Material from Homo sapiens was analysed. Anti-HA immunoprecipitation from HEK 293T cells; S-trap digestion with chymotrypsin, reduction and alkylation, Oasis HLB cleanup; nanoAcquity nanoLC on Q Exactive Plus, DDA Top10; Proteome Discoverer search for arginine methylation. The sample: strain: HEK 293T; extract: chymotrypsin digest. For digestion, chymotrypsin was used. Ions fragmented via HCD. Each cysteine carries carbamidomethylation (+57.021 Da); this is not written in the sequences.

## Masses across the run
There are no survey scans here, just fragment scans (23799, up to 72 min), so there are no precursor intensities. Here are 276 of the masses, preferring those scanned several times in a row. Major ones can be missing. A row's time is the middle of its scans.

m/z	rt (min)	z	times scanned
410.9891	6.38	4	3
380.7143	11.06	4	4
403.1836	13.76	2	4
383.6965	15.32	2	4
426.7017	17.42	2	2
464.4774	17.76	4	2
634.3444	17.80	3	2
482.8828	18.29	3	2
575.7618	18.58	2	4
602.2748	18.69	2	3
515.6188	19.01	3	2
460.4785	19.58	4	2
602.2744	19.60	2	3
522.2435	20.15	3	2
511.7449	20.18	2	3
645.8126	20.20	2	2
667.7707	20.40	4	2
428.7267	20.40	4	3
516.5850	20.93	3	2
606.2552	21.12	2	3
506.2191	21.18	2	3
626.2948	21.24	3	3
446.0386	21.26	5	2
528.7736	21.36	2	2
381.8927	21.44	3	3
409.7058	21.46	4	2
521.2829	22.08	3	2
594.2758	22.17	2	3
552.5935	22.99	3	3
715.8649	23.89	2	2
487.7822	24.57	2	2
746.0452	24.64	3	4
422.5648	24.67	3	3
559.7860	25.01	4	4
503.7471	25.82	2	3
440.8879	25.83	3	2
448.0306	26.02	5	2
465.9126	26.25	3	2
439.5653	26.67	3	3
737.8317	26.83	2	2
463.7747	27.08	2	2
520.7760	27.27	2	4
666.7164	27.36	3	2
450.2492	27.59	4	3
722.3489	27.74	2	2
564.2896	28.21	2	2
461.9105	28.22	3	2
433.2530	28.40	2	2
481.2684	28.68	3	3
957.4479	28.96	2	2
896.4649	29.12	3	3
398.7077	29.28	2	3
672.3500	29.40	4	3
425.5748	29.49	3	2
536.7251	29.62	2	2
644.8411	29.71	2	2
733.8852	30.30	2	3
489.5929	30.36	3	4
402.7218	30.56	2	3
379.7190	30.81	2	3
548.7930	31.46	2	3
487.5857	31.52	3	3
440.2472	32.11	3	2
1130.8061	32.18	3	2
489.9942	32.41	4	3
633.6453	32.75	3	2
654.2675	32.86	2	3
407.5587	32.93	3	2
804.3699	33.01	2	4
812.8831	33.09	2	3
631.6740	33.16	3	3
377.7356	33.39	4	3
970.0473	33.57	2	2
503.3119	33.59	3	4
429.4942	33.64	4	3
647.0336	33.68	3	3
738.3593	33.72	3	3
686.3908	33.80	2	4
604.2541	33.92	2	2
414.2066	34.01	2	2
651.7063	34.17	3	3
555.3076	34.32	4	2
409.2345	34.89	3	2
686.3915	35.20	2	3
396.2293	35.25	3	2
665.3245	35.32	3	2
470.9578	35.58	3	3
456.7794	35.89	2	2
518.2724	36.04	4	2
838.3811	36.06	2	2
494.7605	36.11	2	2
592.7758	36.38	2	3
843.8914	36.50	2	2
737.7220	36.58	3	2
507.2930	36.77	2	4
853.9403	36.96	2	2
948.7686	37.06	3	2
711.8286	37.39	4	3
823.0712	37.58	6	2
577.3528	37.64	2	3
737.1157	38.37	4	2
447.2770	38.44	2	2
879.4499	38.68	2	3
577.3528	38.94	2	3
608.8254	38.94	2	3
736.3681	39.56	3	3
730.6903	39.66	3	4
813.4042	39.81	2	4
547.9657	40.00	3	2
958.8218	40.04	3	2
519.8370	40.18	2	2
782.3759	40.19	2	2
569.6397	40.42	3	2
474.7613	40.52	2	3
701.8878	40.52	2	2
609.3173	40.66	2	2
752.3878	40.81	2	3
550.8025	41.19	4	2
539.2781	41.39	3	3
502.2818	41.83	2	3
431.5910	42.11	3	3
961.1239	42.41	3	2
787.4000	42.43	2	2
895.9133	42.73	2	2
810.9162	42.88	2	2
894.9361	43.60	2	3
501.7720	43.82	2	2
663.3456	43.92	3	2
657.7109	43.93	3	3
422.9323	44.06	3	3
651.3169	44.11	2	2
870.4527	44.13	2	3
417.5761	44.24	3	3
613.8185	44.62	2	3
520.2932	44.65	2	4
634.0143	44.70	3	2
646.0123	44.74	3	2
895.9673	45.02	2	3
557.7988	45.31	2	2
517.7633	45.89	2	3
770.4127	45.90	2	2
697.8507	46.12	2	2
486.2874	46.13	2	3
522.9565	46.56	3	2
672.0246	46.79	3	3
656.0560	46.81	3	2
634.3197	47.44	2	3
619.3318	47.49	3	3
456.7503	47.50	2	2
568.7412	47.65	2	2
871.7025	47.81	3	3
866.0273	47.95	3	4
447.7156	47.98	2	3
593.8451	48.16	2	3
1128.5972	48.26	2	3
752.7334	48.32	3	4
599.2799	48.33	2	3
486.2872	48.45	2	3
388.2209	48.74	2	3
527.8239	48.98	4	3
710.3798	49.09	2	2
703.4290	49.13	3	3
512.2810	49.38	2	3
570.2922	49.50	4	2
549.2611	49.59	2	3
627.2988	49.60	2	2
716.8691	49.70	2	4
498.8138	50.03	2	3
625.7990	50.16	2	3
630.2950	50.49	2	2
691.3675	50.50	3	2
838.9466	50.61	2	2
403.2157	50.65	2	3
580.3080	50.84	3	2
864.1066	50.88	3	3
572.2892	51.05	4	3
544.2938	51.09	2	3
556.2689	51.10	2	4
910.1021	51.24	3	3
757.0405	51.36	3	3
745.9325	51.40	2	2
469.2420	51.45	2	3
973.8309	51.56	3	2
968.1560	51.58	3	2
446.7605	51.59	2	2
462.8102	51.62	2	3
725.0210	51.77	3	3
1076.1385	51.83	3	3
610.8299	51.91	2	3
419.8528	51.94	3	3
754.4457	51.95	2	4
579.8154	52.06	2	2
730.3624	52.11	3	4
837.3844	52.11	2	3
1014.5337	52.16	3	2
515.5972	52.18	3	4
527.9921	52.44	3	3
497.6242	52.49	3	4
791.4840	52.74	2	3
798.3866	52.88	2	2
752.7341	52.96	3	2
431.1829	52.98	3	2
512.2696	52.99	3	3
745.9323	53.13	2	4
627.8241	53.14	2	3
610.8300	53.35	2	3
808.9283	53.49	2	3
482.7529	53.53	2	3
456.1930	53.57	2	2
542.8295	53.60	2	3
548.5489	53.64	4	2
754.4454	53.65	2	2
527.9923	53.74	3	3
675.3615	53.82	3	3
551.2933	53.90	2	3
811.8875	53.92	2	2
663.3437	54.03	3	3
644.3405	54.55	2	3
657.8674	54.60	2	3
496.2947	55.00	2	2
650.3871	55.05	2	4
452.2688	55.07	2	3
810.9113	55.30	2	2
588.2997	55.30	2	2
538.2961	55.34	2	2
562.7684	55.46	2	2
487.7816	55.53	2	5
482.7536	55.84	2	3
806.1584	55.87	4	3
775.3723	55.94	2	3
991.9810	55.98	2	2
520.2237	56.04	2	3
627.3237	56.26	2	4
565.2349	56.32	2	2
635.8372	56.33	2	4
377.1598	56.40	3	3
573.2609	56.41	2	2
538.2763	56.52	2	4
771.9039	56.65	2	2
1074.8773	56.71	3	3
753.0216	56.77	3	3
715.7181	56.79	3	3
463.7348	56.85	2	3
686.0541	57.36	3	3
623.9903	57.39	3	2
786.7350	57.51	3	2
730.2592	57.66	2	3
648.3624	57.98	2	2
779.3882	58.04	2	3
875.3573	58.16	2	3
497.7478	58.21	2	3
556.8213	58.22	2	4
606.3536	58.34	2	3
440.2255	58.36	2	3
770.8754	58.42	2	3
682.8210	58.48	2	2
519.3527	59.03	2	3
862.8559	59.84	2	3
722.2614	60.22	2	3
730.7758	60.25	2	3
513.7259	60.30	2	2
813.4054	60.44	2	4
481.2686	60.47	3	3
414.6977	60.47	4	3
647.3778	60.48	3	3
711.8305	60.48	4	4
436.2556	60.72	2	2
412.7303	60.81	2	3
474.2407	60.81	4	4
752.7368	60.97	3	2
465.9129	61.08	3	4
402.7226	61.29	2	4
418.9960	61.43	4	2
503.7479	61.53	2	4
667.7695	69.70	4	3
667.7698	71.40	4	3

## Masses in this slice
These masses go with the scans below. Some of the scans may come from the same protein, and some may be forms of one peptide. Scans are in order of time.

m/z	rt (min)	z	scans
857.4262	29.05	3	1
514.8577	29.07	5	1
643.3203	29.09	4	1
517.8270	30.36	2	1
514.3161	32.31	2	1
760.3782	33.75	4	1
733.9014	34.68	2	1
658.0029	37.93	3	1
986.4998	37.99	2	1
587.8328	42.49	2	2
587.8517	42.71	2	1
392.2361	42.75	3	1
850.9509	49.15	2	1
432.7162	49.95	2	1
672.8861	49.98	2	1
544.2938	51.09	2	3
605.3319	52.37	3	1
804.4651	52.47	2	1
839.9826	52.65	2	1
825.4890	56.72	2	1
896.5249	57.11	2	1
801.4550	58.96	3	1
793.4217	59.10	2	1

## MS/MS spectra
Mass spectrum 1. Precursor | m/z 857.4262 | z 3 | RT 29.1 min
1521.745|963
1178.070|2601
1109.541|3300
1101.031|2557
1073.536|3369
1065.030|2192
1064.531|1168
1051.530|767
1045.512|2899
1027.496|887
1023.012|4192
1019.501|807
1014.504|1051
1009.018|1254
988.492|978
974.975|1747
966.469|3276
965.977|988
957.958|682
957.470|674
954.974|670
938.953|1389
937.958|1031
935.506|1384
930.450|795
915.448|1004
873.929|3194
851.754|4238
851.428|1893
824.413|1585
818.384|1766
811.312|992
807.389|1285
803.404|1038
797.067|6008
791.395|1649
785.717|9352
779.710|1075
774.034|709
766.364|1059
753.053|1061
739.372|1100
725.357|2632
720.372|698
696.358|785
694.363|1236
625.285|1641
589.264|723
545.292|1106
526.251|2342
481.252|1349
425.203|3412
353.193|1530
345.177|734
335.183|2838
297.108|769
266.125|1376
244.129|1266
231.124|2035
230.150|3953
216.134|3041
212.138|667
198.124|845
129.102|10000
Labelled peaks: [(297.108, "y2"), (425.203, "y3"), (526.251, "y4"), (696.358, "y6"), (824.413, "y7"), (818.384, "y14^2"), (938.953, "y16^2"), (988.492, "y17^2"), (1045.512, "y18^2"), (1109.541, "y19^2"), (1178.070, "y20^2"), (785.717, "y20^3"), (216.134, "b2"), (353.193, "b3"), (481.252, "b4"), (694.363, "b6"), (935.506, "b8"), (873.929, "b15^2"), (937.958, "b16^2"), (966.469, "b17^2"), (1023.012, "b18^2"), (1073.536, "b19^2"), (807.389, "y7-NH3"), (930.450, "y16-NH3^2"), (1101.031, "y19-NH3^2"), (198.124, "b2-H2O"), (335.183, "b3-H2O"), (957.470, "b17-H2O^2"), (957.958, "b17-NH3^2"), (1014.504, "b18-NH3^2"), (1064.531, "b19-H2O^2"), (1065.030, "b19-NH3^2"), (851.428, "parent-H2O^3"), (851.754, "parent-NH3^3"), (212.138, "internal-TK-H2O"), (230.150, "internal-TK"), (244.129, "internal-KD"), (266.125, "internal-HQ"), (345.177, "internal-TKD")]
Best hit: SKHQNVQLPREGQEDQGLTKDY (very strong)
From: Polypyrimidine tract-binding protein 1 (PTBP1, P26599)

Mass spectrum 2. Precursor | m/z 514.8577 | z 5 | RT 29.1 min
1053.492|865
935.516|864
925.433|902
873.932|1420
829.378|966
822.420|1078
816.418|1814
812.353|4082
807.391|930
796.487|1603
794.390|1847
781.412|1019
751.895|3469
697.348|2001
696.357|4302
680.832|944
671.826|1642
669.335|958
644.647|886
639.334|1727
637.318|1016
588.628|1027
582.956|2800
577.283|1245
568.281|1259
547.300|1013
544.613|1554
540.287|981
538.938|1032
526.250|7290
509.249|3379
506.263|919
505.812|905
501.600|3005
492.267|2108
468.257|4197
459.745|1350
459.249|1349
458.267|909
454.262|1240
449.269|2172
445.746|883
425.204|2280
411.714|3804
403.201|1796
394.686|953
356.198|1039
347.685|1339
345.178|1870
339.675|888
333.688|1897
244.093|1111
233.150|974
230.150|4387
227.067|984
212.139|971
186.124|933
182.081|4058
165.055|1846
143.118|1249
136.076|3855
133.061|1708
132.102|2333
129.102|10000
The same neutral mass as scan 1, at another charge and at about the same time. The peaks in common include scan 1's b15^2, y3, y4 and y6.
Labelled peaks: [(182.081, "y1"), (425.204, "y3"), (526.250, "y4"), (639.334, "y5"), (696.357, "y6"), (697.348, "y18^3"), (347.685, "b6^2"), (822.420, "b7"), (411.714, "b7^2"), (468.257, "b8^2"), (751.895, "b13^2"), (501.600, "b13^3"), (816.418, "b14^2"), (544.613, "b14^3"), (873.932, "b15^2"), (582.956, "b15^3"), (644.647, "b17^3"), (339.675, "y6-H2O^2"), (807.391, "y7-NH3"), (577.283, "b5-H2O"), (403.201, "b7-NH3^2"), (459.249, "b8-H2O^2"), (459.745, "b8-NH3^2"), (212.139, "internal-TK-H2O"), (230.150, "internal-TK"), (244.093, "internal-DQ"), (345.178, "internal-TKD"), (568.281, "internal-PREGQ"), (136.076, "immonium Y")]
Best hit: SKHQNVQLPREGQEDQGLTKDY (very strong)
From: Polypyrimidine tract-binding protein 1 (PTBP1, P26599)

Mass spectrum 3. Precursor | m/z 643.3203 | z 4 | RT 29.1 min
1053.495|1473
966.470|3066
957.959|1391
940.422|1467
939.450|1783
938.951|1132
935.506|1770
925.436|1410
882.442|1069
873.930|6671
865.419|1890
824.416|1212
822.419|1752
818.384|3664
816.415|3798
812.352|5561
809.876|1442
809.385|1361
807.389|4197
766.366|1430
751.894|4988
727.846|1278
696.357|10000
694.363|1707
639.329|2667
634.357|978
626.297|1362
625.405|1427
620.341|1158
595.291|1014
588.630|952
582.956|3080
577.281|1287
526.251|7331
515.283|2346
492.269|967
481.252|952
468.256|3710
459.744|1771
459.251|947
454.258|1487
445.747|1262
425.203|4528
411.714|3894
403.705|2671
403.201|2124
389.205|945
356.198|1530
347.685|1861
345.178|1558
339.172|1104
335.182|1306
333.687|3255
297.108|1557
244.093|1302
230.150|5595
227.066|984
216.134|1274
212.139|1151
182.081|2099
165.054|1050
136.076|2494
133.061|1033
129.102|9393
The same neutral mass as scan 2, at another charge and at about the same time. Shared peaks include that scan's b14^2, b15^2, b15^3, y1, y3, y4, y5 and y6.
Labelled peaks: [(182.081, "y1"), (297.108, "y2"), (425.203, "y3"), (526.251, "y4"), (639.329, "y5"), (696.357, "y6"), (824.416, "y7"), (939.450, "y8"), (818.384, "y14^2"), (938.951, "y16^2"), (216.134, "b2"), (481.252, "b4"), (595.291, "b5"), (694.363, "b6"), (347.685, "b6^2"), (822.419, "b7"), (411.714, "b7^2"), (935.506, "b8"), (468.256, "b8^2"), (751.894, "b13^2"), (816.415, "b14^2"), (873.930, "b15^2"), (582.956, "b15^3"), (966.470, "b17^2"), (807.389, "y7-NH3"), (403.705, "y7-H2O^2"), (809.385, "y14-H2O^2"), (809.876, "y14-NH3^2"), (335.182, "b3-H2O"), (577.281, "b5-H2O"), (339.172, "b6-NH3^2"), (403.201, "b7-NH3^2"), (459.251, "b8-H2O^2"), (459.744, "b8-NH3^2"), (865.419, "b15-NH3^2"), (957.959, "b17-NH3^2"), (212.139, "internal-TK-H2O"), (230.150, "internal-TK"), (244.093, "internal-DQ"), (345.178, "internal-TKD"), (136.076, "immonium Y")]
Best hit: SKHQNVQLPREGQEDQGLTKDY (very strong)
From: Polypyrimidine tract-binding protein 1 (PTBP1, P26599)

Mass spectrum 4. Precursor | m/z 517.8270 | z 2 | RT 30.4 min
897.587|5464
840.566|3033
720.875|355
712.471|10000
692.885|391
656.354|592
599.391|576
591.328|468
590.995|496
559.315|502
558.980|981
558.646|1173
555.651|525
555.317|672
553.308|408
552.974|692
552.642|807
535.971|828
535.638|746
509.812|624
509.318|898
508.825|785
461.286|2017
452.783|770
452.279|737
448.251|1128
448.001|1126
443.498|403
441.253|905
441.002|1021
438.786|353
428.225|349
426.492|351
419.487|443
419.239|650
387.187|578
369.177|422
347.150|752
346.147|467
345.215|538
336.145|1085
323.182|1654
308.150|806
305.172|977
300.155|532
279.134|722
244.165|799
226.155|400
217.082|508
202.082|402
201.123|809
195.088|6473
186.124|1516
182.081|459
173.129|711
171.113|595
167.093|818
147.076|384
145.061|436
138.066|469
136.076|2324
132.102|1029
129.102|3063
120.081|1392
Labelled peaks: [(132.102, "y1"), (712.471, "y6"), (840.566, "y7"), (897.587, "y8"), (195.088, "b2"), (323.182, "b3"), (345.215, "b6^2"), (452.279, "b8^2"), (305.172, "b3-H2O"), (167.093, "a2"), (508.825, "parent-H2O^2"), (509.318, "parent-NH3^2"), (186.124, "internal-GK"), (226.155, "internal-KP"), (452.783, "b8^2 iso1")]
Best hit: HGKPIRITL (very strong)
From: Polypyrimidine tract-binding protein 1 (PTBP1, P26599)

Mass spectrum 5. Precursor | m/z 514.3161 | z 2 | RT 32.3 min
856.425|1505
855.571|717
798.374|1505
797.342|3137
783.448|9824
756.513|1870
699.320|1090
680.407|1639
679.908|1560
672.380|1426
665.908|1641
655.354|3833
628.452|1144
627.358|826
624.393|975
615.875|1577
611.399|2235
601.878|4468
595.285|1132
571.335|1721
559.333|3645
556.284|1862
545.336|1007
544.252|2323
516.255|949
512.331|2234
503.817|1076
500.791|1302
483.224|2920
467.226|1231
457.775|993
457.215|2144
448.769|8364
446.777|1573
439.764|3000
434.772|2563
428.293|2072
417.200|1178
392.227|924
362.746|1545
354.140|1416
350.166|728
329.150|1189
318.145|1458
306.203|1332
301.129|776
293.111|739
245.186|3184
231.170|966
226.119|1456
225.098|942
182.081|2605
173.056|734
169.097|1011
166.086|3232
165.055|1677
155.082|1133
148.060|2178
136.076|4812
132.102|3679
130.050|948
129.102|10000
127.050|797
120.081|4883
Labelled peaks: [(132.102, "y1"), (245.186, "y2"), (628.452, "y5"), (756.513, "y6"), (855.571, "y7"), (428.293, "y7^2"), (173.056, "b2"), (556.284, "b5"), (655.354, "b6"), (783.448, "b7"), (392.227, "b7^2"), (448.769, "b8^2"), (439.764, "b8-H2O^2"), (627.358, "a6"), (512.331, "internal-QRVK")]
Best hit: GDVQRVKIL (very strong)
From: Polypyrimidine tract-binding protein 1 (PTBP1, P26599) (or a close relative)

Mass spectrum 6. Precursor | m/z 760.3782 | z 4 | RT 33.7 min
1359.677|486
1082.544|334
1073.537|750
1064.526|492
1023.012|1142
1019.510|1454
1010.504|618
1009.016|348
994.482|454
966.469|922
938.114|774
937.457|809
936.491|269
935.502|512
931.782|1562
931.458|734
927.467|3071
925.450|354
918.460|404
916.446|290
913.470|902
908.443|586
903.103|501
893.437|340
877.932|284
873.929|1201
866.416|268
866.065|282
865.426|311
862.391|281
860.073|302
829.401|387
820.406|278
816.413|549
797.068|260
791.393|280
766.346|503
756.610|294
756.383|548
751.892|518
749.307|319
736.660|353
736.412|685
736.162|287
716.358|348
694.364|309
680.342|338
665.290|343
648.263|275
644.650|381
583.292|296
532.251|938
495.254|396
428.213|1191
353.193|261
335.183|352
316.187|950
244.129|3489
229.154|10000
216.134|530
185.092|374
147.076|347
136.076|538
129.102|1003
Relative to scan 1, the neutral mass is about 468.23 Da heavier. Recurring here: that scan's b2, b3, b6, b8, b15^2, b17^2, b18^2 and b19^2. Shifted by that mass: scan 1's y3 to 893.437 (y8 here), y4 to 994.482 (y9 here).
Labelled peaks: [(229.154, "y2"), (316.187, "y3"), (893.437, "y8"), (994.482, "y9"), (216.134, "b2"), (353.193, "b3"), (694.364, "b6"), (935.502, "b8"), (751.892, "b13^2"), (816.413, "b14^2"), (873.929, "b15^2"), (966.469, "b17^2"), (644.650, "b17^3"), (1023.012, "b18^2"), (1073.537, "b19^2"), (797.068, "b21^3"), (908.443, "b24^3"), (937.457, "b25^3"), (335.183, "b3-H2O"), (1064.526, "b19-H2O^2"), (185.092, "internal-SP"), (244.129, "internal-KD"), (136.076, "immonium Y")]
Best hit: SKHQNVQLPREGQEDQGLTKDYGNSPL (very strong)
From: Polypyrimidine tract-binding protein 1 (PTBP1, P26599)

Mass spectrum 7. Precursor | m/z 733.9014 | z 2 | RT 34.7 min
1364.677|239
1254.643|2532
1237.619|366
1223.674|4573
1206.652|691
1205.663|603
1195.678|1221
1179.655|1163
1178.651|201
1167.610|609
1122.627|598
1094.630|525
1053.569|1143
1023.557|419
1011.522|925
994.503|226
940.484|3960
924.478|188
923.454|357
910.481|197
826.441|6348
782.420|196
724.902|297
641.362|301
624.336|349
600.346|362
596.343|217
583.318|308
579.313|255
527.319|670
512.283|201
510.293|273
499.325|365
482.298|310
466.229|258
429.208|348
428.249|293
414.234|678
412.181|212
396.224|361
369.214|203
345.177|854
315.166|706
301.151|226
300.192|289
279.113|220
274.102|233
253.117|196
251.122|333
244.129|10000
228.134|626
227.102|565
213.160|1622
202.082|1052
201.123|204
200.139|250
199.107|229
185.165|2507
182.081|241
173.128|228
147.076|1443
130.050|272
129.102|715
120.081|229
Labelled peaks: [(147.076, "y1"), (244.129, "y2"), (345.177, "y3"), (600.346, "y5"), (826.441, "y7"), (940.484, "y8"), (1053.569, "y9"), (1167.610, "y10"), (1254.643, "y11"), (213.160, "b2"), (300.192, "b3"), (414.234, "b4"), (527.319, "b5"), (641.362, "b6"), (1023.557, "b9"), (512.283, "b9^2"), (1122.627, "b10"), (1223.674, "b11"), (130.050, "y1-NH3"), (227.102, "y2-NH3"), (583.318, "y5-NH3"), (923.454, "y8-NH3"), (1237.619, "y11-NH3"), (396.224, "b4-H2O"), (510.293, "b5-NH3"), (624.336, "b6-NH3"), (1205.663, "b11-H2O"), (1206.652, "b11-NH3"), (185.165, "a2"), (499.325, "a5"), (1094.630, "a10"), (1195.678, "a11"), (724.902, "parent-H2O^2"), (173.128, "internal-VT-CO"), (199.107, "internal-TP"), (200.139, "internal-NL-CO"), (201.123, "internal-VT"), (202.082, "internal-SN"), (228.134, "internal-NL"), (301.151, "internal-VSN"), (315.166, "internal-SNL"), (429.208, "internal-SNLN")]
Best hit: LVSNLNPERVTPQ (very strong)
From: Polypyrimidine tract-binding protein 1 (PTBP1, P26599)

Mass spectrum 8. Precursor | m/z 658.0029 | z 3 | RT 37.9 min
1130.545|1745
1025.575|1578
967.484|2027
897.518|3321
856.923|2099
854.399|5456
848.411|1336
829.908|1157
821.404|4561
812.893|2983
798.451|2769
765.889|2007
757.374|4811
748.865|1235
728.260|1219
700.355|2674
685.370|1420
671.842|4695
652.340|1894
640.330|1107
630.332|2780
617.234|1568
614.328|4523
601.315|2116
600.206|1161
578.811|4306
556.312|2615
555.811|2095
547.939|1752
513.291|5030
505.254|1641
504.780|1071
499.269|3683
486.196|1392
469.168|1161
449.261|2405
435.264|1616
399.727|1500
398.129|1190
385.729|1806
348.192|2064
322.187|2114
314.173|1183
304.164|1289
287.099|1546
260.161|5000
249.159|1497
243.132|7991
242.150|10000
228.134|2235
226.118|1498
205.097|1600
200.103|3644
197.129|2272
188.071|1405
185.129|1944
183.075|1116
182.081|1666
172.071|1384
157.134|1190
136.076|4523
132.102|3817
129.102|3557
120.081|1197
Labelled peaks: [(132.102, "y1"), (260.161, "y2"), (614.328, "b5"), (685.370, "b6"), (798.451, "b7"), (399.727, "b7^2"), (897.518, "b8"), (449.261, "b8^2"), (1025.575, "b9"), (513.291, "b9^2"), (578.811, "b10^2"), (671.842, "b12^2"), (700.355, "b13^2"), (757.374, "b14^2"), (821.404, "b15^2"), (856.923, "b16^2"), (242.150, "y2-H2O"), (243.132, "y2-NH3"), (314.173, "y3-NH3"), (226.118, "b2-NH3"), (504.780, "b9-NH3^2"), (748.865, "b14-NH3^2"), (812.893, "b15-NH3^2"), (848.411, "b16-NH3^2"), (157.134, "internal-AL-CO"), (172.071, "internal-GN"), (185.129, "internal-AL"), (200.103, "internal-QA"), (228.134, "internal-VQ"), (287.099, "internal-DGN")]
Best hit: NKKENALVQMADGNQAQL (very strong)
From: Polypyrimidine tract-binding protein 1 (PTBP1, P26599)

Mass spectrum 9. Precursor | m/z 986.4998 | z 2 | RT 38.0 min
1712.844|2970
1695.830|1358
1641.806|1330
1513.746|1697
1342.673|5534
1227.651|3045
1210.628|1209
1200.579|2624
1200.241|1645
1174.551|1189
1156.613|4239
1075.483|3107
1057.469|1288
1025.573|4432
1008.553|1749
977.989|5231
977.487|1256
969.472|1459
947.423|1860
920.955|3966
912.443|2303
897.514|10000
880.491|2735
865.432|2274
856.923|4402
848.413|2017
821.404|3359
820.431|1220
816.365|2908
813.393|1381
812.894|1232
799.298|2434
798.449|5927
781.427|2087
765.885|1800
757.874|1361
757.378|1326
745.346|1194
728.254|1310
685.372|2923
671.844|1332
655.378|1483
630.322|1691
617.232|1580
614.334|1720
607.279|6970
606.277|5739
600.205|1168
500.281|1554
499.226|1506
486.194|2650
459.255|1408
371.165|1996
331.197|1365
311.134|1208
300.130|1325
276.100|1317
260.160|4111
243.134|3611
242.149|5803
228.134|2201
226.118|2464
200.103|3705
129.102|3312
The same neutral mass as scan 8, at another charge and at about the same time. Recurring here: scan 8's b7, b8, b9, b12^2, b14^2, b15^2, b16^2 and y2.
Labelled peaks: [(260.160, "y2"), (331.197, "y3"), (459.255, "y4"), (630.322, "y6"), (745.346, "y7"), (947.423, "y9"), (1075.483, "y10"), (1174.551, "y11"), (865.432, "y16^2"), (500.281, "b4"), (614.334, "b5"), (685.372, "b6"), (798.449, "b7"), (897.514, "b8"), (1025.573, "b9"), (1156.613, "b10"), (1227.651, "b11"), (1342.673, "b12"), (671.844, "b12^2"), (1513.746, "b14"), (757.378, "b14^2"), (1641.806, "b15"), (821.404, "b15^2"), (1712.844, "b16"), (856.923, "b16^2"), (920.955, "b17^2"), (242.149, "y2-H2O"), (243.134, "y2-NH3"), (1057.469, "y10-H2O"), (226.118, "b2-NH3"), (781.427, "b7-NH3"), (880.491, "b8-NH3"), (1008.553, "b9-NH3"), (1210.628, "b11-NH3"), (812.894, "b15-NH3^2"), (1695.830, "b16-NH3"), (848.413, "b16-NH3^2"), (912.443, "b17-NH3^2"), (977.487, "parent-H2O^2"), (977.989, "parent-NH3^2"), (200.103, "internal-QA"), (228.134, "internal-VQ"), (300.130, "internal-GNQ"), (371.165, "internal-GNQA"), (757.874, "b14^2 iso1"), (813.393, "b15-NH3^2 iso1")]
Best hit: NKKENALVQMADGNQAQL (very strong)
From: Polypyrimidine tract-binding protein 1 (PTBP1, P26599)

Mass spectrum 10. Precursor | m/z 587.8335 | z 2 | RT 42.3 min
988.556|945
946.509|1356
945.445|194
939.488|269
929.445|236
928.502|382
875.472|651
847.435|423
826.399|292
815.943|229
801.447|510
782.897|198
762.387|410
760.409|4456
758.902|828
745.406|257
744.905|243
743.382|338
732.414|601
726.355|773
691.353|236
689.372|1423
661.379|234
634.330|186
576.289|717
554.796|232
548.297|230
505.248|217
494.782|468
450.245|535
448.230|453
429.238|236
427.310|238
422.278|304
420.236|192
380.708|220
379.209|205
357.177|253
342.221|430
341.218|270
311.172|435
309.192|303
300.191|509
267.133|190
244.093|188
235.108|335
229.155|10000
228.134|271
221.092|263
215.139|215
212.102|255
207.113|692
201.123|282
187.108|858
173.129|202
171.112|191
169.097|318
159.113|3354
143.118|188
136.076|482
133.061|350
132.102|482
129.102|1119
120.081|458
Labelled peaks: [(132.102, "y1"), (229.155, "y2"), (300.191, "y3"), (988.556, "y10"), (494.782, "y10^2"), (187.108, "b2"), (634.330, "b6"), (691.353, "b7"), (762.387, "b8"), (875.472, "b9"), (946.509, "b10"), (169.097, "b2-H2O"), (429.238, "b9-H2O^2"), (928.502, "b10-H2O"), (159.113, "a2"), (212.102, "internal-PN"), (311.172, "internal-VPN"), (379.209, "internal-HGAL"), (448.230, "internal-PNVH"), (505.248, "internal-PNVHG"), (576.289, "internal-PNVHGA")]
Best hit: SVPNVHGALAPL (very strong)
From: Polypyrimidine tract-binding protein 1 (PTBP1, P26599)

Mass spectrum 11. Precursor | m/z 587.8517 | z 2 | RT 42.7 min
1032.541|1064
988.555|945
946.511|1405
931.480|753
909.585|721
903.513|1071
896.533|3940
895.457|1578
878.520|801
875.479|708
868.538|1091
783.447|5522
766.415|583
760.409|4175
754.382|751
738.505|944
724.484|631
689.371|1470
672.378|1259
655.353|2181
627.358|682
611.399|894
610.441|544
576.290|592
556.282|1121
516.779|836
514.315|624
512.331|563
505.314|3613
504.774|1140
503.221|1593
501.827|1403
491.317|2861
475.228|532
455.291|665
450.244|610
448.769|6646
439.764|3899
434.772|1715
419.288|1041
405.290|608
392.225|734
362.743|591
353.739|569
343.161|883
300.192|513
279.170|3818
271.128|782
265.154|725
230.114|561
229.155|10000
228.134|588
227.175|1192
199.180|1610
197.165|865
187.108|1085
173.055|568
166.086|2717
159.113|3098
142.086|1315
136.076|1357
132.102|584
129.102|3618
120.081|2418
Against scan 5, the neutral mass is about 147.07 Da heavier. The peaks in common include that scan's b2, b5, b6, b7, b7^2 and b8^2. Moved by the same mass, divided by the ion's charge: scan 5's y1 to 279.170 (y2 here), y7^2 to 501.827 (y8^2 here).
Labelled peaks: [(166.086, "y1"), (279.170, "y2"), (501.827, "y8^2"), (173.055, "b2"), (556.282, "b5"), (655.353, "b6"), (783.447, "b7"), (392.225, "b7^2"), (896.533, "b8"), (448.769, "b8^2"), (505.314, "b9^2"), (766.415, "b7-NH3"), (878.520, "b8-H2O"), (439.764, "b8-H2O^2"), (627.358, "a6"), (868.538, "a8"), (343.161, "internal-DVQ"), (512.331, "internal-QRVK"), (120.081, "immonium F")]
Best hit: GDVQRVKILF (very strong)
From: Polypyrimidine tract-binding protein 1 (PTBP1, P26599)

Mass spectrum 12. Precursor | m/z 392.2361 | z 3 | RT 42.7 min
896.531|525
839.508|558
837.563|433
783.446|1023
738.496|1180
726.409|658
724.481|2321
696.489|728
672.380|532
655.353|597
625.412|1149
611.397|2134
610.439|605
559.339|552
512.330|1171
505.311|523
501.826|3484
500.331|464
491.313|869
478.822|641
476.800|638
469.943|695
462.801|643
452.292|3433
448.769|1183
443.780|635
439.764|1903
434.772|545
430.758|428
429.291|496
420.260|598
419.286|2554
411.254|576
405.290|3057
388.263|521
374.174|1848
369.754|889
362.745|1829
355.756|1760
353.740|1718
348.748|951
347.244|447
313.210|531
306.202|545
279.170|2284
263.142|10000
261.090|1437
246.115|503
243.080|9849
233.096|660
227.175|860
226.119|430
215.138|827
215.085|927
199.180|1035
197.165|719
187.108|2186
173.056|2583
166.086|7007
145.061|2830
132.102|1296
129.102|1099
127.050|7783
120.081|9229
Same neutral mass as scan 11, at another charge and at about the same time. The peaks in common include that scan's b6, b7, b8, b8^2, b9^2, y1, y2 and y8^2.
Labelled peaks: [(166.086, "y1"), (279.170, "y2"), (388.263, "y6^2"), (452.292, "y7^2"), (501.826, "y8^2"), (559.339, "y9^2"), (173.056, "b2"), (655.353, "b6"), (783.446, "b7"), (896.531, "b8"), (448.769, "b8^2"), (505.311, "b9^2"), (443.780, "y7-NH3^2"), (439.764, "b8-H2O^2"), (145.061, "a2"), (512.330, "internal-QRVK"), (120.081, "immonium F")]
Best hit: GDVQRVKILF (very strong)
From: Polypyrimidine tract-binding protein 1 (PTBP1, P26599)

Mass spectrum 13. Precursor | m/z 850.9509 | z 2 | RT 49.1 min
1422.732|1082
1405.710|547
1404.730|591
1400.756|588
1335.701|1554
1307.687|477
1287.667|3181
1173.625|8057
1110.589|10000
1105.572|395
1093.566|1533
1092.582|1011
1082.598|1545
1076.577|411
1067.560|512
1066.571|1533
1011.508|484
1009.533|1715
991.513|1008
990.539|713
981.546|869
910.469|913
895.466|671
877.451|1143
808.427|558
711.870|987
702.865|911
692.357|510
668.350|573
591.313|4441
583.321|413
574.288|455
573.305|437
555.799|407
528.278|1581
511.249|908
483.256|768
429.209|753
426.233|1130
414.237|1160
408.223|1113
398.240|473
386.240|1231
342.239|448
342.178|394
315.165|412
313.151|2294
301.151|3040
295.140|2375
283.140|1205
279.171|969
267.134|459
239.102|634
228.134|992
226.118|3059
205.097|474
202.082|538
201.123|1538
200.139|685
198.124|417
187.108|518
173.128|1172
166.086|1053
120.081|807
Labelled peaks: [(166.086, "y1"), (279.171, "y2"), (591.313, "y5"), (692.357, "y6"), (1076.577, "y9"), (1173.625, "y10"), (1287.667, "y11"), (1400.756, "y12"), (187.108, "b2"), (301.151, "b3"), (414.237, "b4"), (528.278, "b5"), (910.469, "b8"), (1009.533, "b9"), (1110.589, "b10"), (555.799, "b10^2"), (1335.701, "b12"), (668.350, "b12^2"), (1422.732, "b13"), (711.870, "b13^2"), (573.305, "y5-H2O"), (574.288, "y5-NH3"), (283.140, "b3-H2O"), (511.249, "b5-NH3"), (1092.582, "b10-H2O"), (1093.566, "b10-NH3"), (1404.730, "b13-H2O"), (1405.710, "b13-NH3"), (702.865, "b13-H2O^2"), (386.240, "a4"), (981.546, "a9"), (1082.598, "a10"), (173.128, "internal-VT-CO"), (198.124, "internal-PQ-CO"), (200.139, "internal-NL-CO"), (201.123, "internal-VT"), (202.082, "internal-SN"), (226.118, "internal-PQ"), (228.134, "internal-NL"), (295.140, "internal-PQS-H2O"), (313.151, "internal-PQS"), (315.165, "internal-SNL"), (342.178, "internal-NLN"), (426.233, "internal-VTPQ"), (429.209, "internal-SNLN"), (583.321, "internal-PERVT"), (120.081, "immonium F")]
Best hit: VSNLNPERVTPQSLF (very strong)
From: Polypyrimidine tract-binding protein 1 (PTBP1, P26599)

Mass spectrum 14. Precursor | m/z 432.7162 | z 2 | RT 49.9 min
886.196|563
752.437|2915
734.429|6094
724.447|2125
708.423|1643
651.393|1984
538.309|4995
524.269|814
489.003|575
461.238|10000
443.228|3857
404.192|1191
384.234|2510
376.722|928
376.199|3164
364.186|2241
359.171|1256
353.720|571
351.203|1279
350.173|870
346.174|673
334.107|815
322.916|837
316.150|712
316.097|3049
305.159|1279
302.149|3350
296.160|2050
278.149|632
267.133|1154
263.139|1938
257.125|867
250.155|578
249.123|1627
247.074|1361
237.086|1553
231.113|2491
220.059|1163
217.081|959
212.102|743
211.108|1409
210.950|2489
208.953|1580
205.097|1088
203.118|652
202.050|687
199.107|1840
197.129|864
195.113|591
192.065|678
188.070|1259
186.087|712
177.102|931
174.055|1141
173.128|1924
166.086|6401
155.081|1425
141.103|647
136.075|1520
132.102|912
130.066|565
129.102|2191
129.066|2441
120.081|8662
Labelled peaks: [(166.086, "y1"), (267.133, "y2"), (364.186, "y3"), (461.238, "y4"), (129.066, "b2"), (257.125, "b4"), (404.192, "b5"), (249.123, "y2-H2O"), (346.174, "y3-H2O"), (443.228, "y4-H2O"), (376.199, "a5"), (186.087, "internal-GAG"), (278.149, "internal-PPT-H2O"), (296.160, "internal-PPT"), (302.149, "internal-GFP"), (120.081, "immonium F")]
Best hit: AGAGFPPTF (strong)
From: Polypyrimidine tract-binding protein 1 (PTBP1, P26599)

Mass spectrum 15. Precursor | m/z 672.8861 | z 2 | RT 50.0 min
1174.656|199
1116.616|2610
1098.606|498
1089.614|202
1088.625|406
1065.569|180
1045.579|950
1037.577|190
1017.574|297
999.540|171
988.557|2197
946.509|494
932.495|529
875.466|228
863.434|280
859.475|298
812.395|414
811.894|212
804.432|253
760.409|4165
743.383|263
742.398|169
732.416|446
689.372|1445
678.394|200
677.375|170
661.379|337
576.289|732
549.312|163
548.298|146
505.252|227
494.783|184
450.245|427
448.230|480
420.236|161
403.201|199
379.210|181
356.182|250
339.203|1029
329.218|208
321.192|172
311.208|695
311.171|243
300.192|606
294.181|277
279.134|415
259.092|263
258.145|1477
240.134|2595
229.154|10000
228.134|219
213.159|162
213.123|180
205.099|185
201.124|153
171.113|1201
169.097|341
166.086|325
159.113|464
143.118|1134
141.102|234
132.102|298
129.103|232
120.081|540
Against scan 10, the neutral mass is about 170.11 Da heavier. Recurring here: scan 10's y1, y2, y3, y10 and y10^2. Shifted by that mass: scan 10's b6 to 804.432 (b8 here), b8 to 932.495 (b10 here), b9 to 1045.579 (b11 here), b10 to 1116.616 (b12 here).
Labelled peaks: [(132.102, "y1"), (229.154, "y2"), (300.192, "y3"), (678.394, "y7"), (988.557, "y10"), (494.783, "y10^2"), (1174.656, "y12"), (171.113, "b2"), (258.145, "b3"), (804.432, "b8"), (932.495, "b10"), (1045.579, "b11"), (1116.616, "b12"), (240.134, "b3-H2O"), (339.203, "b4-H2O"), (1098.606, "b12-H2O"), (143.118, "a2"), (1088.625, "a12"), (141.102, "internal-AP-CO"), (169.097, "internal-AP"), (201.124, "internal-LS"), (311.171, "internal-VPN"), (379.210, "internal-HGAL"), (448.230, "internal-PNVH"), (505.252, "internal-PNVHG"), (576.289, "internal-PNVHGA")]
Best hit: GLSVPNVHGALAPL (very strong)
From: Polypyrimidine tract-binding protein 1 (PTBP1, P26599)

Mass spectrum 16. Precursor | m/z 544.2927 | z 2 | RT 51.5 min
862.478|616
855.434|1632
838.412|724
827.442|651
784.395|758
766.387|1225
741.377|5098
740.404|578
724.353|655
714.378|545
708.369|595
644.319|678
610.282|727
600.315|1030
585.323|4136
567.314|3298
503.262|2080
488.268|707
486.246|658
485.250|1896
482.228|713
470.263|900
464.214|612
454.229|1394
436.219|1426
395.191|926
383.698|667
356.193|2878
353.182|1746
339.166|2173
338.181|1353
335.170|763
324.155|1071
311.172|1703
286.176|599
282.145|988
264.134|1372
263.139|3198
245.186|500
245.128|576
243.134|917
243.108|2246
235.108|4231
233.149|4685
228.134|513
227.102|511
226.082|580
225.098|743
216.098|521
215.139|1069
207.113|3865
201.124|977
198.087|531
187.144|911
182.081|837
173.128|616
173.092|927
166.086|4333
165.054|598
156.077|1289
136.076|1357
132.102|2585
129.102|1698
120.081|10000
Labelled peaks: [(132.102, "y1"), (233.149, "y2"), (488.268, "y5"), (585.323, "y6"), (243.108, "b2"), (356.193, "b3"), (503.262, "b4"), (600.315, "b5"), (784.395, "b7"), (855.434, "b8"), (215.139, "y2-H2O"), (286.176, "y3-H2O"), (470.263, "y5-H2O"), (567.314, "y6-H2O"), (714.378, "y7-H2O"), (225.098, "b2-H2O"), (226.082, "b2-NH3"), (338.181, "b3-H2O"), (339.166, "b3-NH3"), (485.250, "b4-H2O"), (766.387, "b7-H2O"), (838.412, "b8-NH3"), (827.442, "a8"), (173.092, "internal-AT"), (228.134, "internal-NI"), (245.128, "internal-FP"), (264.134, "internal-PPS-H2O"), (282.145, "internal-PPS"), (353.182, "internal-PPSA"), (454.229, "internal-PPSAT"), (120.081, "immonium F")]
Best hit: QNIFPPSATL (very strong)
From: Polypyrimidine tract-binding protein 1 (PTBP1, P26599) (or a close relative)

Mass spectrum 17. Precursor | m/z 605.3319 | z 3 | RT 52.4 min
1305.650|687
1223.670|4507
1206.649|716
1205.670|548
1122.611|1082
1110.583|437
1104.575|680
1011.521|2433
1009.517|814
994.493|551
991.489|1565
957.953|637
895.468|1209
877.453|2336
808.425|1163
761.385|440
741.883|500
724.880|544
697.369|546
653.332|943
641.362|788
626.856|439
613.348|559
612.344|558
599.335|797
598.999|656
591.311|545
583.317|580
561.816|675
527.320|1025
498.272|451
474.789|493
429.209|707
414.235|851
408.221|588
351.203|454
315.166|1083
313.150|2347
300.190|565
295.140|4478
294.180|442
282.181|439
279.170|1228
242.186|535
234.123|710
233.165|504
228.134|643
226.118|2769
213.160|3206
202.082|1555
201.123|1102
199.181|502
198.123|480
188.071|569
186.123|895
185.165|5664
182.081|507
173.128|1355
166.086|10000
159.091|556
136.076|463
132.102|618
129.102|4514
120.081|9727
Against scan 13, this peptide measures about 113.09 Da heavier. Recurring here: scan 13's y1, y2 and y5. Moved by the same mass: that scan's b2 to 300.190 (b3 here), b3 to 414.235 (b4 here), b4 to 527.320 (b5 here), b5 to 641.362 (b6 here), b9 to 1122.611 (b10 here).
Labelled peaks: [(166.086, "y1"), (279.170, "y2"), (591.311, "y5"), (213.160, "b2"), (300.190, "b3"), (414.235, "b4"), (527.320, "b5"), (641.362, "b6"), (1122.611, "b10"), (561.816, "b10^2"), (1223.670, "b11"), (612.344, "b11^2"), (282.181, "b3-H2O"), (1205.670, "b11-H2O"), (1206.649, "b11-NH3"), (185.165, "a2"), (599.335, "parent-H2O^3"), (173.128, "internal-VT-CO"), (198.123, "internal-PQ-CO"), (201.123, "internal-VT"), (202.082, "internal-SN"), (226.118, "internal-PQ"), (228.134, "internal-NL"), (295.140, "internal-PQS-H2O"), (313.150, "internal-PQS"), (315.166, "internal-SNL"), (429.209, "internal-SNLN"), (583.317, "internal-PERVT"), (120.081, "immonium F")]
Best hit: LVSNLNPERVTPQSLF (very strong)
From: Polypyrimidine tract-binding protein 1 (PTBP1, P26599)

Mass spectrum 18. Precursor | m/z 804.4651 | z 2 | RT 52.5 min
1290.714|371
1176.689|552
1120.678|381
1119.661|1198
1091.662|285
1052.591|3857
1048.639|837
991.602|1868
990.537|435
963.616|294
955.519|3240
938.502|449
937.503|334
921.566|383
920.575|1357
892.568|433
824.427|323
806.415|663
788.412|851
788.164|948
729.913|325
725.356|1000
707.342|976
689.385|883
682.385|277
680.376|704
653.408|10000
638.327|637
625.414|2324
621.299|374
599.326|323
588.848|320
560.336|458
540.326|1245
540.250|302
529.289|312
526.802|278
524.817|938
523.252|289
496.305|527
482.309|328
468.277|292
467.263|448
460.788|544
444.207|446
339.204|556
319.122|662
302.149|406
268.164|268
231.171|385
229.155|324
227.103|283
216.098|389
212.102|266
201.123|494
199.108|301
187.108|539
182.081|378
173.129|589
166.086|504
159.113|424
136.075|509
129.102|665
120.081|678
Labelled peaks: [(231.171, "y2"), (955.519, "y11"), (540.326, "b6"), (653.408, "b7"), (920.575, "b10"), (460.788, "b10^2"), (991.602, "b11"), (496.305, "b11^2"), (1048.639, "b12"), (524.817, "b12^2"), (1119.661, "b13"), (560.336, "b13^2"), (1176.689, "b14"), (588.848, "b14^2"), (1290.714, "b15"), (689.385, "b16^2"), (937.503, "y11-H2O"), (938.502, "y11-NH3"), (680.376, "b16-H2O^2"), (729.913, "b17-H2O^2"), (625.414, "a7"), (892.568, "a10"), (963.616, "a11"), (1091.662, "a13"), (159.113, "internal-SV-CO"), (187.108, "internal-SV"), (268.164, "internal-IPG"), (339.204, "internal-AIPG"), (467.263, "internal-PGLAGA")]
Best hit: AAGRIAIPGLAGAGNSVL (very strong)
From: Polypyrimidine tract-binding protein 1 (PTBP1, P26599)

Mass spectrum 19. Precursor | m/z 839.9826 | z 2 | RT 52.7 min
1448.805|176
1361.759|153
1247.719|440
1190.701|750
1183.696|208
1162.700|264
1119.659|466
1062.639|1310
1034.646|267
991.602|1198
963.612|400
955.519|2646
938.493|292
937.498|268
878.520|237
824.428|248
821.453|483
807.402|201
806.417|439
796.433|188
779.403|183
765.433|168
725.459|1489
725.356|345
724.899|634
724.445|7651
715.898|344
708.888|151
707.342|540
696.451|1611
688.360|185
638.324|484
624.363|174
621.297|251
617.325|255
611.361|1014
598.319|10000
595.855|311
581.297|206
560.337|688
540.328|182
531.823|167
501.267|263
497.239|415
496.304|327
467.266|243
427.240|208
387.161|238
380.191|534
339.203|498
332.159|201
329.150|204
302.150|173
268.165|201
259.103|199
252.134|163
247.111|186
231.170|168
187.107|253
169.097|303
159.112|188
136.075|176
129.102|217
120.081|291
Relative to scan 18, this peptide measures about 71.04 Da heavier. The peaks in common include that scan's y2 and y11. Shifted by that mass, divided by the ion's charge: that scan's b6 to 611.361 (b7 here), b7 to 724.445 (b8 here), b10 to 991.602 (b11 here), b10^2 to 496.304 (b11^2 here), b11 to 1062.639 (b12 here).
Labelled peaks: [(231.170, "y2"), (617.325, "y7"), (688.360, "y8"), (955.519, "y11"), (427.240, "b5"), (540.328, "b6"), (611.361, "b7"), (724.445, "b8"), (878.520, "b10"), (991.602, "b11"), (496.304, "b11^2"), (1062.639, "b12"), (531.823, "b12^2"), (1119.659, "b13"), (560.337, "b13^2"), (1190.701, "b14"), (595.855, "b14^2"), (1247.719, "b15"), (624.363, "b15^2"), (1361.759, "b16"), (1448.805, "b17"), (724.899, "b17^2"), (937.498, "y11-H2O"), (938.493, "y11-NH3"), (715.898, "b17-H2O^2"), (765.433, "b18-H2O^2"), (696.451, "a8"), (963.612, "a11"), (1034.646, "a12"), (1162.700, "a14"), (159.112, "internal-SV-CO"), (169.097, "internal-SV-H2O"), (187.107, "internal-SV"), (259.103, "internal-GNS"), (268.165, "internal-IPG"), (339.203, "internal-AIPG")]
Best hit: AAAGRIAIPGLAGAGNSVL (very strong)
From: Polypyrimidine tract-binding protein 1 (PTBP1, P26599)

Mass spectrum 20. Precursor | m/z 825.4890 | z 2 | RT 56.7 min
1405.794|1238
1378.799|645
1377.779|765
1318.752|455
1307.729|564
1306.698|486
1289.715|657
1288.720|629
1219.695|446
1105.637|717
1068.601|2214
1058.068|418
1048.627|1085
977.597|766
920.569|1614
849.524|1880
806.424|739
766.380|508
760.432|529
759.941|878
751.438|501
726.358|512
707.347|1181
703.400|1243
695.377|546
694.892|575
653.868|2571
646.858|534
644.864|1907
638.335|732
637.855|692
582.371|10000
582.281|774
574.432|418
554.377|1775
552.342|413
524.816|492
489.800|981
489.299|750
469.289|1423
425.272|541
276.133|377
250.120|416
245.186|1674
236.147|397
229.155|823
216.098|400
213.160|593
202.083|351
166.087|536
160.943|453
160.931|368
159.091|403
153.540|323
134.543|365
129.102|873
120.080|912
Labelled peaks: [(245.186, "y2"), (1068.601, "y12"), (469.289, "b5"), (582.371, "b6"), (849.524, "b9"), (425.272, "b9^2"), (920.569, "b10"), (977.597, "b11"), (489.299, "b11^2"), (1048.627, "b12"), (524.816, "b12^2"), (1105.637, "b13"), (1219.695, "b14"), (653.868, "b15^2"), (1405.794, "b16"), (703.400, "b16^2"), (759.941, "b17^2"), (1288.720, "b15-H2O"), (1289.715, "b15-NH3"), (644.864, "b15-H2O^2"), (694.892, "b16-NH3^2"), (751.438, "b17-NH3^2"), (554.377, "a6"), (202.083, "internal-NS"), (213.160, "internal-VL")]
Best hit: AGRIAIPGLAGAGNSVLL (very strong)
From: Polypyrimidine tract-binding protein 1 (PTBP1, P26599)

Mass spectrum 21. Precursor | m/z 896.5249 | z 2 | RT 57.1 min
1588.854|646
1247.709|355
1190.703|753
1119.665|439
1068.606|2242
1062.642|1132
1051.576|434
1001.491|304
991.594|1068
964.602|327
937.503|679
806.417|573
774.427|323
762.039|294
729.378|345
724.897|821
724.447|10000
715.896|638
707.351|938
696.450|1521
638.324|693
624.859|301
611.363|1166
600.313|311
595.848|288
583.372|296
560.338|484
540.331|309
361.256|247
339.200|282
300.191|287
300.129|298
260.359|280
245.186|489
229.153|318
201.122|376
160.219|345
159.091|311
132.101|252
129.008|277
Compared with scan 19, the neutral mass is about 113.08 Da heavier. Recurring here: that scan's b11, b12, b13, b13^2, b14, b14^2, b15 and b17^2. Moved by the same mass: that scan's y11 to 1068.606 (y12 here).
Labelled peaks: [(132.101, "y1"), (245.186, "y2"), (1068.606, "y12"), (540.331, "b6"), (611.363, "b7"), (724.447, "b8"), (991.594, "b11"), (1062.642, "b12"), (1119.665, "b13"), (560.338, "b13^2"), (1190.703, "b14"), (595.848, "b14^2"), (1247.709, "b15"), (724.897, "b17^2"), (774.427, "b18^2"), (1051.576, "y12-NH3"), (715.896, "b17-H2O^2"), (696.450, "a8"), (300.129, "internal-GAGN"), (300.191, "internal-SVL"), (339.200, "internal-AIPG")]
Best hit: AAAGRIAIPGLAGAGNSVLL (very strong)
From: Polypyrimidine tract-binding protein 1 (PTBP1, P26599)

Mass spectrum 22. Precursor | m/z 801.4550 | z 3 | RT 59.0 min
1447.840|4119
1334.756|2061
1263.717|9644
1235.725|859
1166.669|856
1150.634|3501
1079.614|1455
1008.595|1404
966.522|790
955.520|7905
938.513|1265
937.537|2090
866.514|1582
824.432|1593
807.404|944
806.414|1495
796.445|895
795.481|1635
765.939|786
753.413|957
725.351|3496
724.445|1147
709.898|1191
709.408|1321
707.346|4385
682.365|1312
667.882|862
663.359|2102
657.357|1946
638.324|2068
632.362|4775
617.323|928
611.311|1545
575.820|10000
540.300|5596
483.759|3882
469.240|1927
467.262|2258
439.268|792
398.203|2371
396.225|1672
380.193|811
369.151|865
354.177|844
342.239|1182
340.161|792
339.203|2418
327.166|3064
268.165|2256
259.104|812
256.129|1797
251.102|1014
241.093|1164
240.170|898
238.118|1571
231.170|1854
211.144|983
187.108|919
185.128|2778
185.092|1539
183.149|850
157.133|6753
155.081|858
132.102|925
Relative to scan 19, this peptide measures about 723.39 Da heavier. The peaks in common include scan 19's y2, y7 and y11. Shifted by that mass: scan 19's b5 to 1150.634 (b14 here), b6 to 1263.717 (b15 here), b7 to 1334.756 (b16 here), b8 to 1447.840 (b17 here).
Labelled peaks: [(132.102, "y1"), (231.170, "y2"), (617.323, "y7"), (955.520, "y11"), (185.128, "b2"), (1150.634, "b14"), (575.820, "b14^2"), (1263.717, "b15"), (632.362, "b15^2"), (1334.756, "b16"), (667.882, "b16^2"), (1447.840, "b17"), (937.537, "y22-H2O^2"), (157.133, "a2"), (1235.725, "a15"), (155.081, "internal-PG"), (183.149, "internal-IP-CO"), (185.092, "internal-PS"), (187.108, "internal-SV"), (211.144, "internal-IP"), (238.118, "internal-PSA-H2O"), (241.093, "internal-GNS-H2O"), (256.129, "internal-PSA"), (259.104, "internal-GNS"), (268.165, "internal-IPG"), (327.166, "internal-PSAA"), (339.203, "internal-AIPG"), (396.225, "internal-PGLAG"), (398.203, "internal-PSAAA"), (467.262, "internal-PGLAGA"), (469.240, "internal-PSAAAA")]
Best hit: AIPSAAAAAAAAGRIAIPGLAGAGNSVL (strong)
From: Polypyrimidine tract-binding protein 1 (PTBP1, P26599)

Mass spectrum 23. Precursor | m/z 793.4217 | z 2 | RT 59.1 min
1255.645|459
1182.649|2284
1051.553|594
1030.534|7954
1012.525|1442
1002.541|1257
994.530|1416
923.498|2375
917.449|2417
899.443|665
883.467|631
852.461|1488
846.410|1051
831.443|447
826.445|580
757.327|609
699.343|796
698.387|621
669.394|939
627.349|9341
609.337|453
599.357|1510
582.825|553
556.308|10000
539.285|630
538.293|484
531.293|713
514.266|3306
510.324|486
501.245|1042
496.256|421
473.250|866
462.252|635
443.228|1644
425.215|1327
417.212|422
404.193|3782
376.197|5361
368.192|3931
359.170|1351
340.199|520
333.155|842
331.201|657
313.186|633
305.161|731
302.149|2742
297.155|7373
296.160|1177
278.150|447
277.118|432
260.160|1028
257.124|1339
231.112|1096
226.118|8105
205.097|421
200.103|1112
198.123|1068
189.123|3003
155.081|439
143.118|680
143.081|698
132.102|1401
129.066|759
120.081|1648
Compared with scan 14, the neutral mass is about 721.41 Da heavier. Recurring here: that scan's b2, b4 and b5. Shifted by that mass: that scan's y4 to 1182.649 (y12 here).
Labelled peaks: [(132.102, "y1"), (189.123, "y2"), (260.160, "y3"), (331.201, "y4"), (556.308, "y6"), (669.394, "y7"), (1182.649, "y12"), (129.066, "b2"), (200.103, "b3"), (257.124, "b4"), (404.193, "b5"), (501.245, "b6"), (699.343, "b8"), (846.410, "b9"), (917.449, "b10"), (1030.534, "b11"), (1255.645, "b13"), (313.186, "y4-H2O"), (539.285, "y6-NH3"), (899.443, "b10-H2O"), (1012.525, "b11-H2O"), (376.197, "a5"), (473.250, "a6"), (1002.541, "a11"), (278.150, "internal-PPT-H2O"), (296.160, "internal-PPT"), (297.155, "internal-PQA"), (302.149, "internal-GFP"), (333.155, "internal-GAGF"), (368.192, "internal-PQAA"), (417.212, "internal-PTFA"), (425.215, "internal-PQAAG"), (443.228, "internal-FPPT"), (514.266, "internal-PPTFA"), (627.349, "internal-PPTFAI"), (120.081, "immonium F")]
Best hit: AGAGFPPTFAIPQAAGL (very strong)
From: Polypyrimidine tract-binding protein 1 (PTBP1, P26599)

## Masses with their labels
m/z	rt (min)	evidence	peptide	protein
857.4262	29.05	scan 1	SKHQNVQLPREGQEDQGLTKDY	PTBP1
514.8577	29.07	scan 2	SKHQNVQLPREGQEDQGLTKDY	PTBP1
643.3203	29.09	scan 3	SKHQNVQLPREGQEDQGLTKDY	PTBP1
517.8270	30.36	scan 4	HGKPIRITL	PTBP1
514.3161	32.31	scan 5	GDVQRVKIL	PTBP1 (or a close relative)
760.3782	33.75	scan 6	SKHQNVQLPREGQEDQGLTKDYGNSPL	PTBP1
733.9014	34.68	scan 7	LVSNLNPERVTPQ	PTBP1
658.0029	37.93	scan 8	NKKENALVQMADGNQAQL	PTBP1
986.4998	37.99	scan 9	NKKENALVQMADGNQAQL	PTBP1
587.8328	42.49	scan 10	SVPNVHGALAPL	PTBP1
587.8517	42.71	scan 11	GDVQRVKILF	PTBP1
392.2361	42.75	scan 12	GDVQRVKILF	PTBP1
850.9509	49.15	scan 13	VSNLNPERVTPQSLF	PTBP1
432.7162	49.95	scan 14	AGAGFPPTF	PTBP1
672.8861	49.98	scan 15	GLSVPNVHGALAPL	PTBP1
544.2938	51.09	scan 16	QNIFPPSATL	PTBP1 (or a close relative)
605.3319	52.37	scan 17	LVSNLNPERVTPQSLF	PTBP1
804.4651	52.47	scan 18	AAGRIAIPGLAGAGNSVL	PTBP1
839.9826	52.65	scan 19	AAAGRIAIPGLAGAGNSVL	PTBP1
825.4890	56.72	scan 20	AGRIAIPGLAGAGNSVLL	PTBP1
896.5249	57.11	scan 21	AAAGRIAIPGLAGAGNSVLL	PTBP1
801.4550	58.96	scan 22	AIPSAAAAAAAAGRIAIPGLAGAGNSVL	PTBP1
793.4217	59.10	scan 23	AGAGFPPTFAIPQAAGL	PTBP1

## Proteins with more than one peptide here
- Scans 1, 2, 3, 4, 5, 6, 7, 8, 9, 10, 11, 12, 13, 14, 15, 16, 17, 18, 19, 20, 21, 22 and 23: 19 peptides of Polypyrimidine tract-binding protein 1 (PTBP1, P26599). These scans cover residues 309-381, 388-415, 426-461 and 473-482 of its 557 residues. 2 of the peptides could also come from a close relative.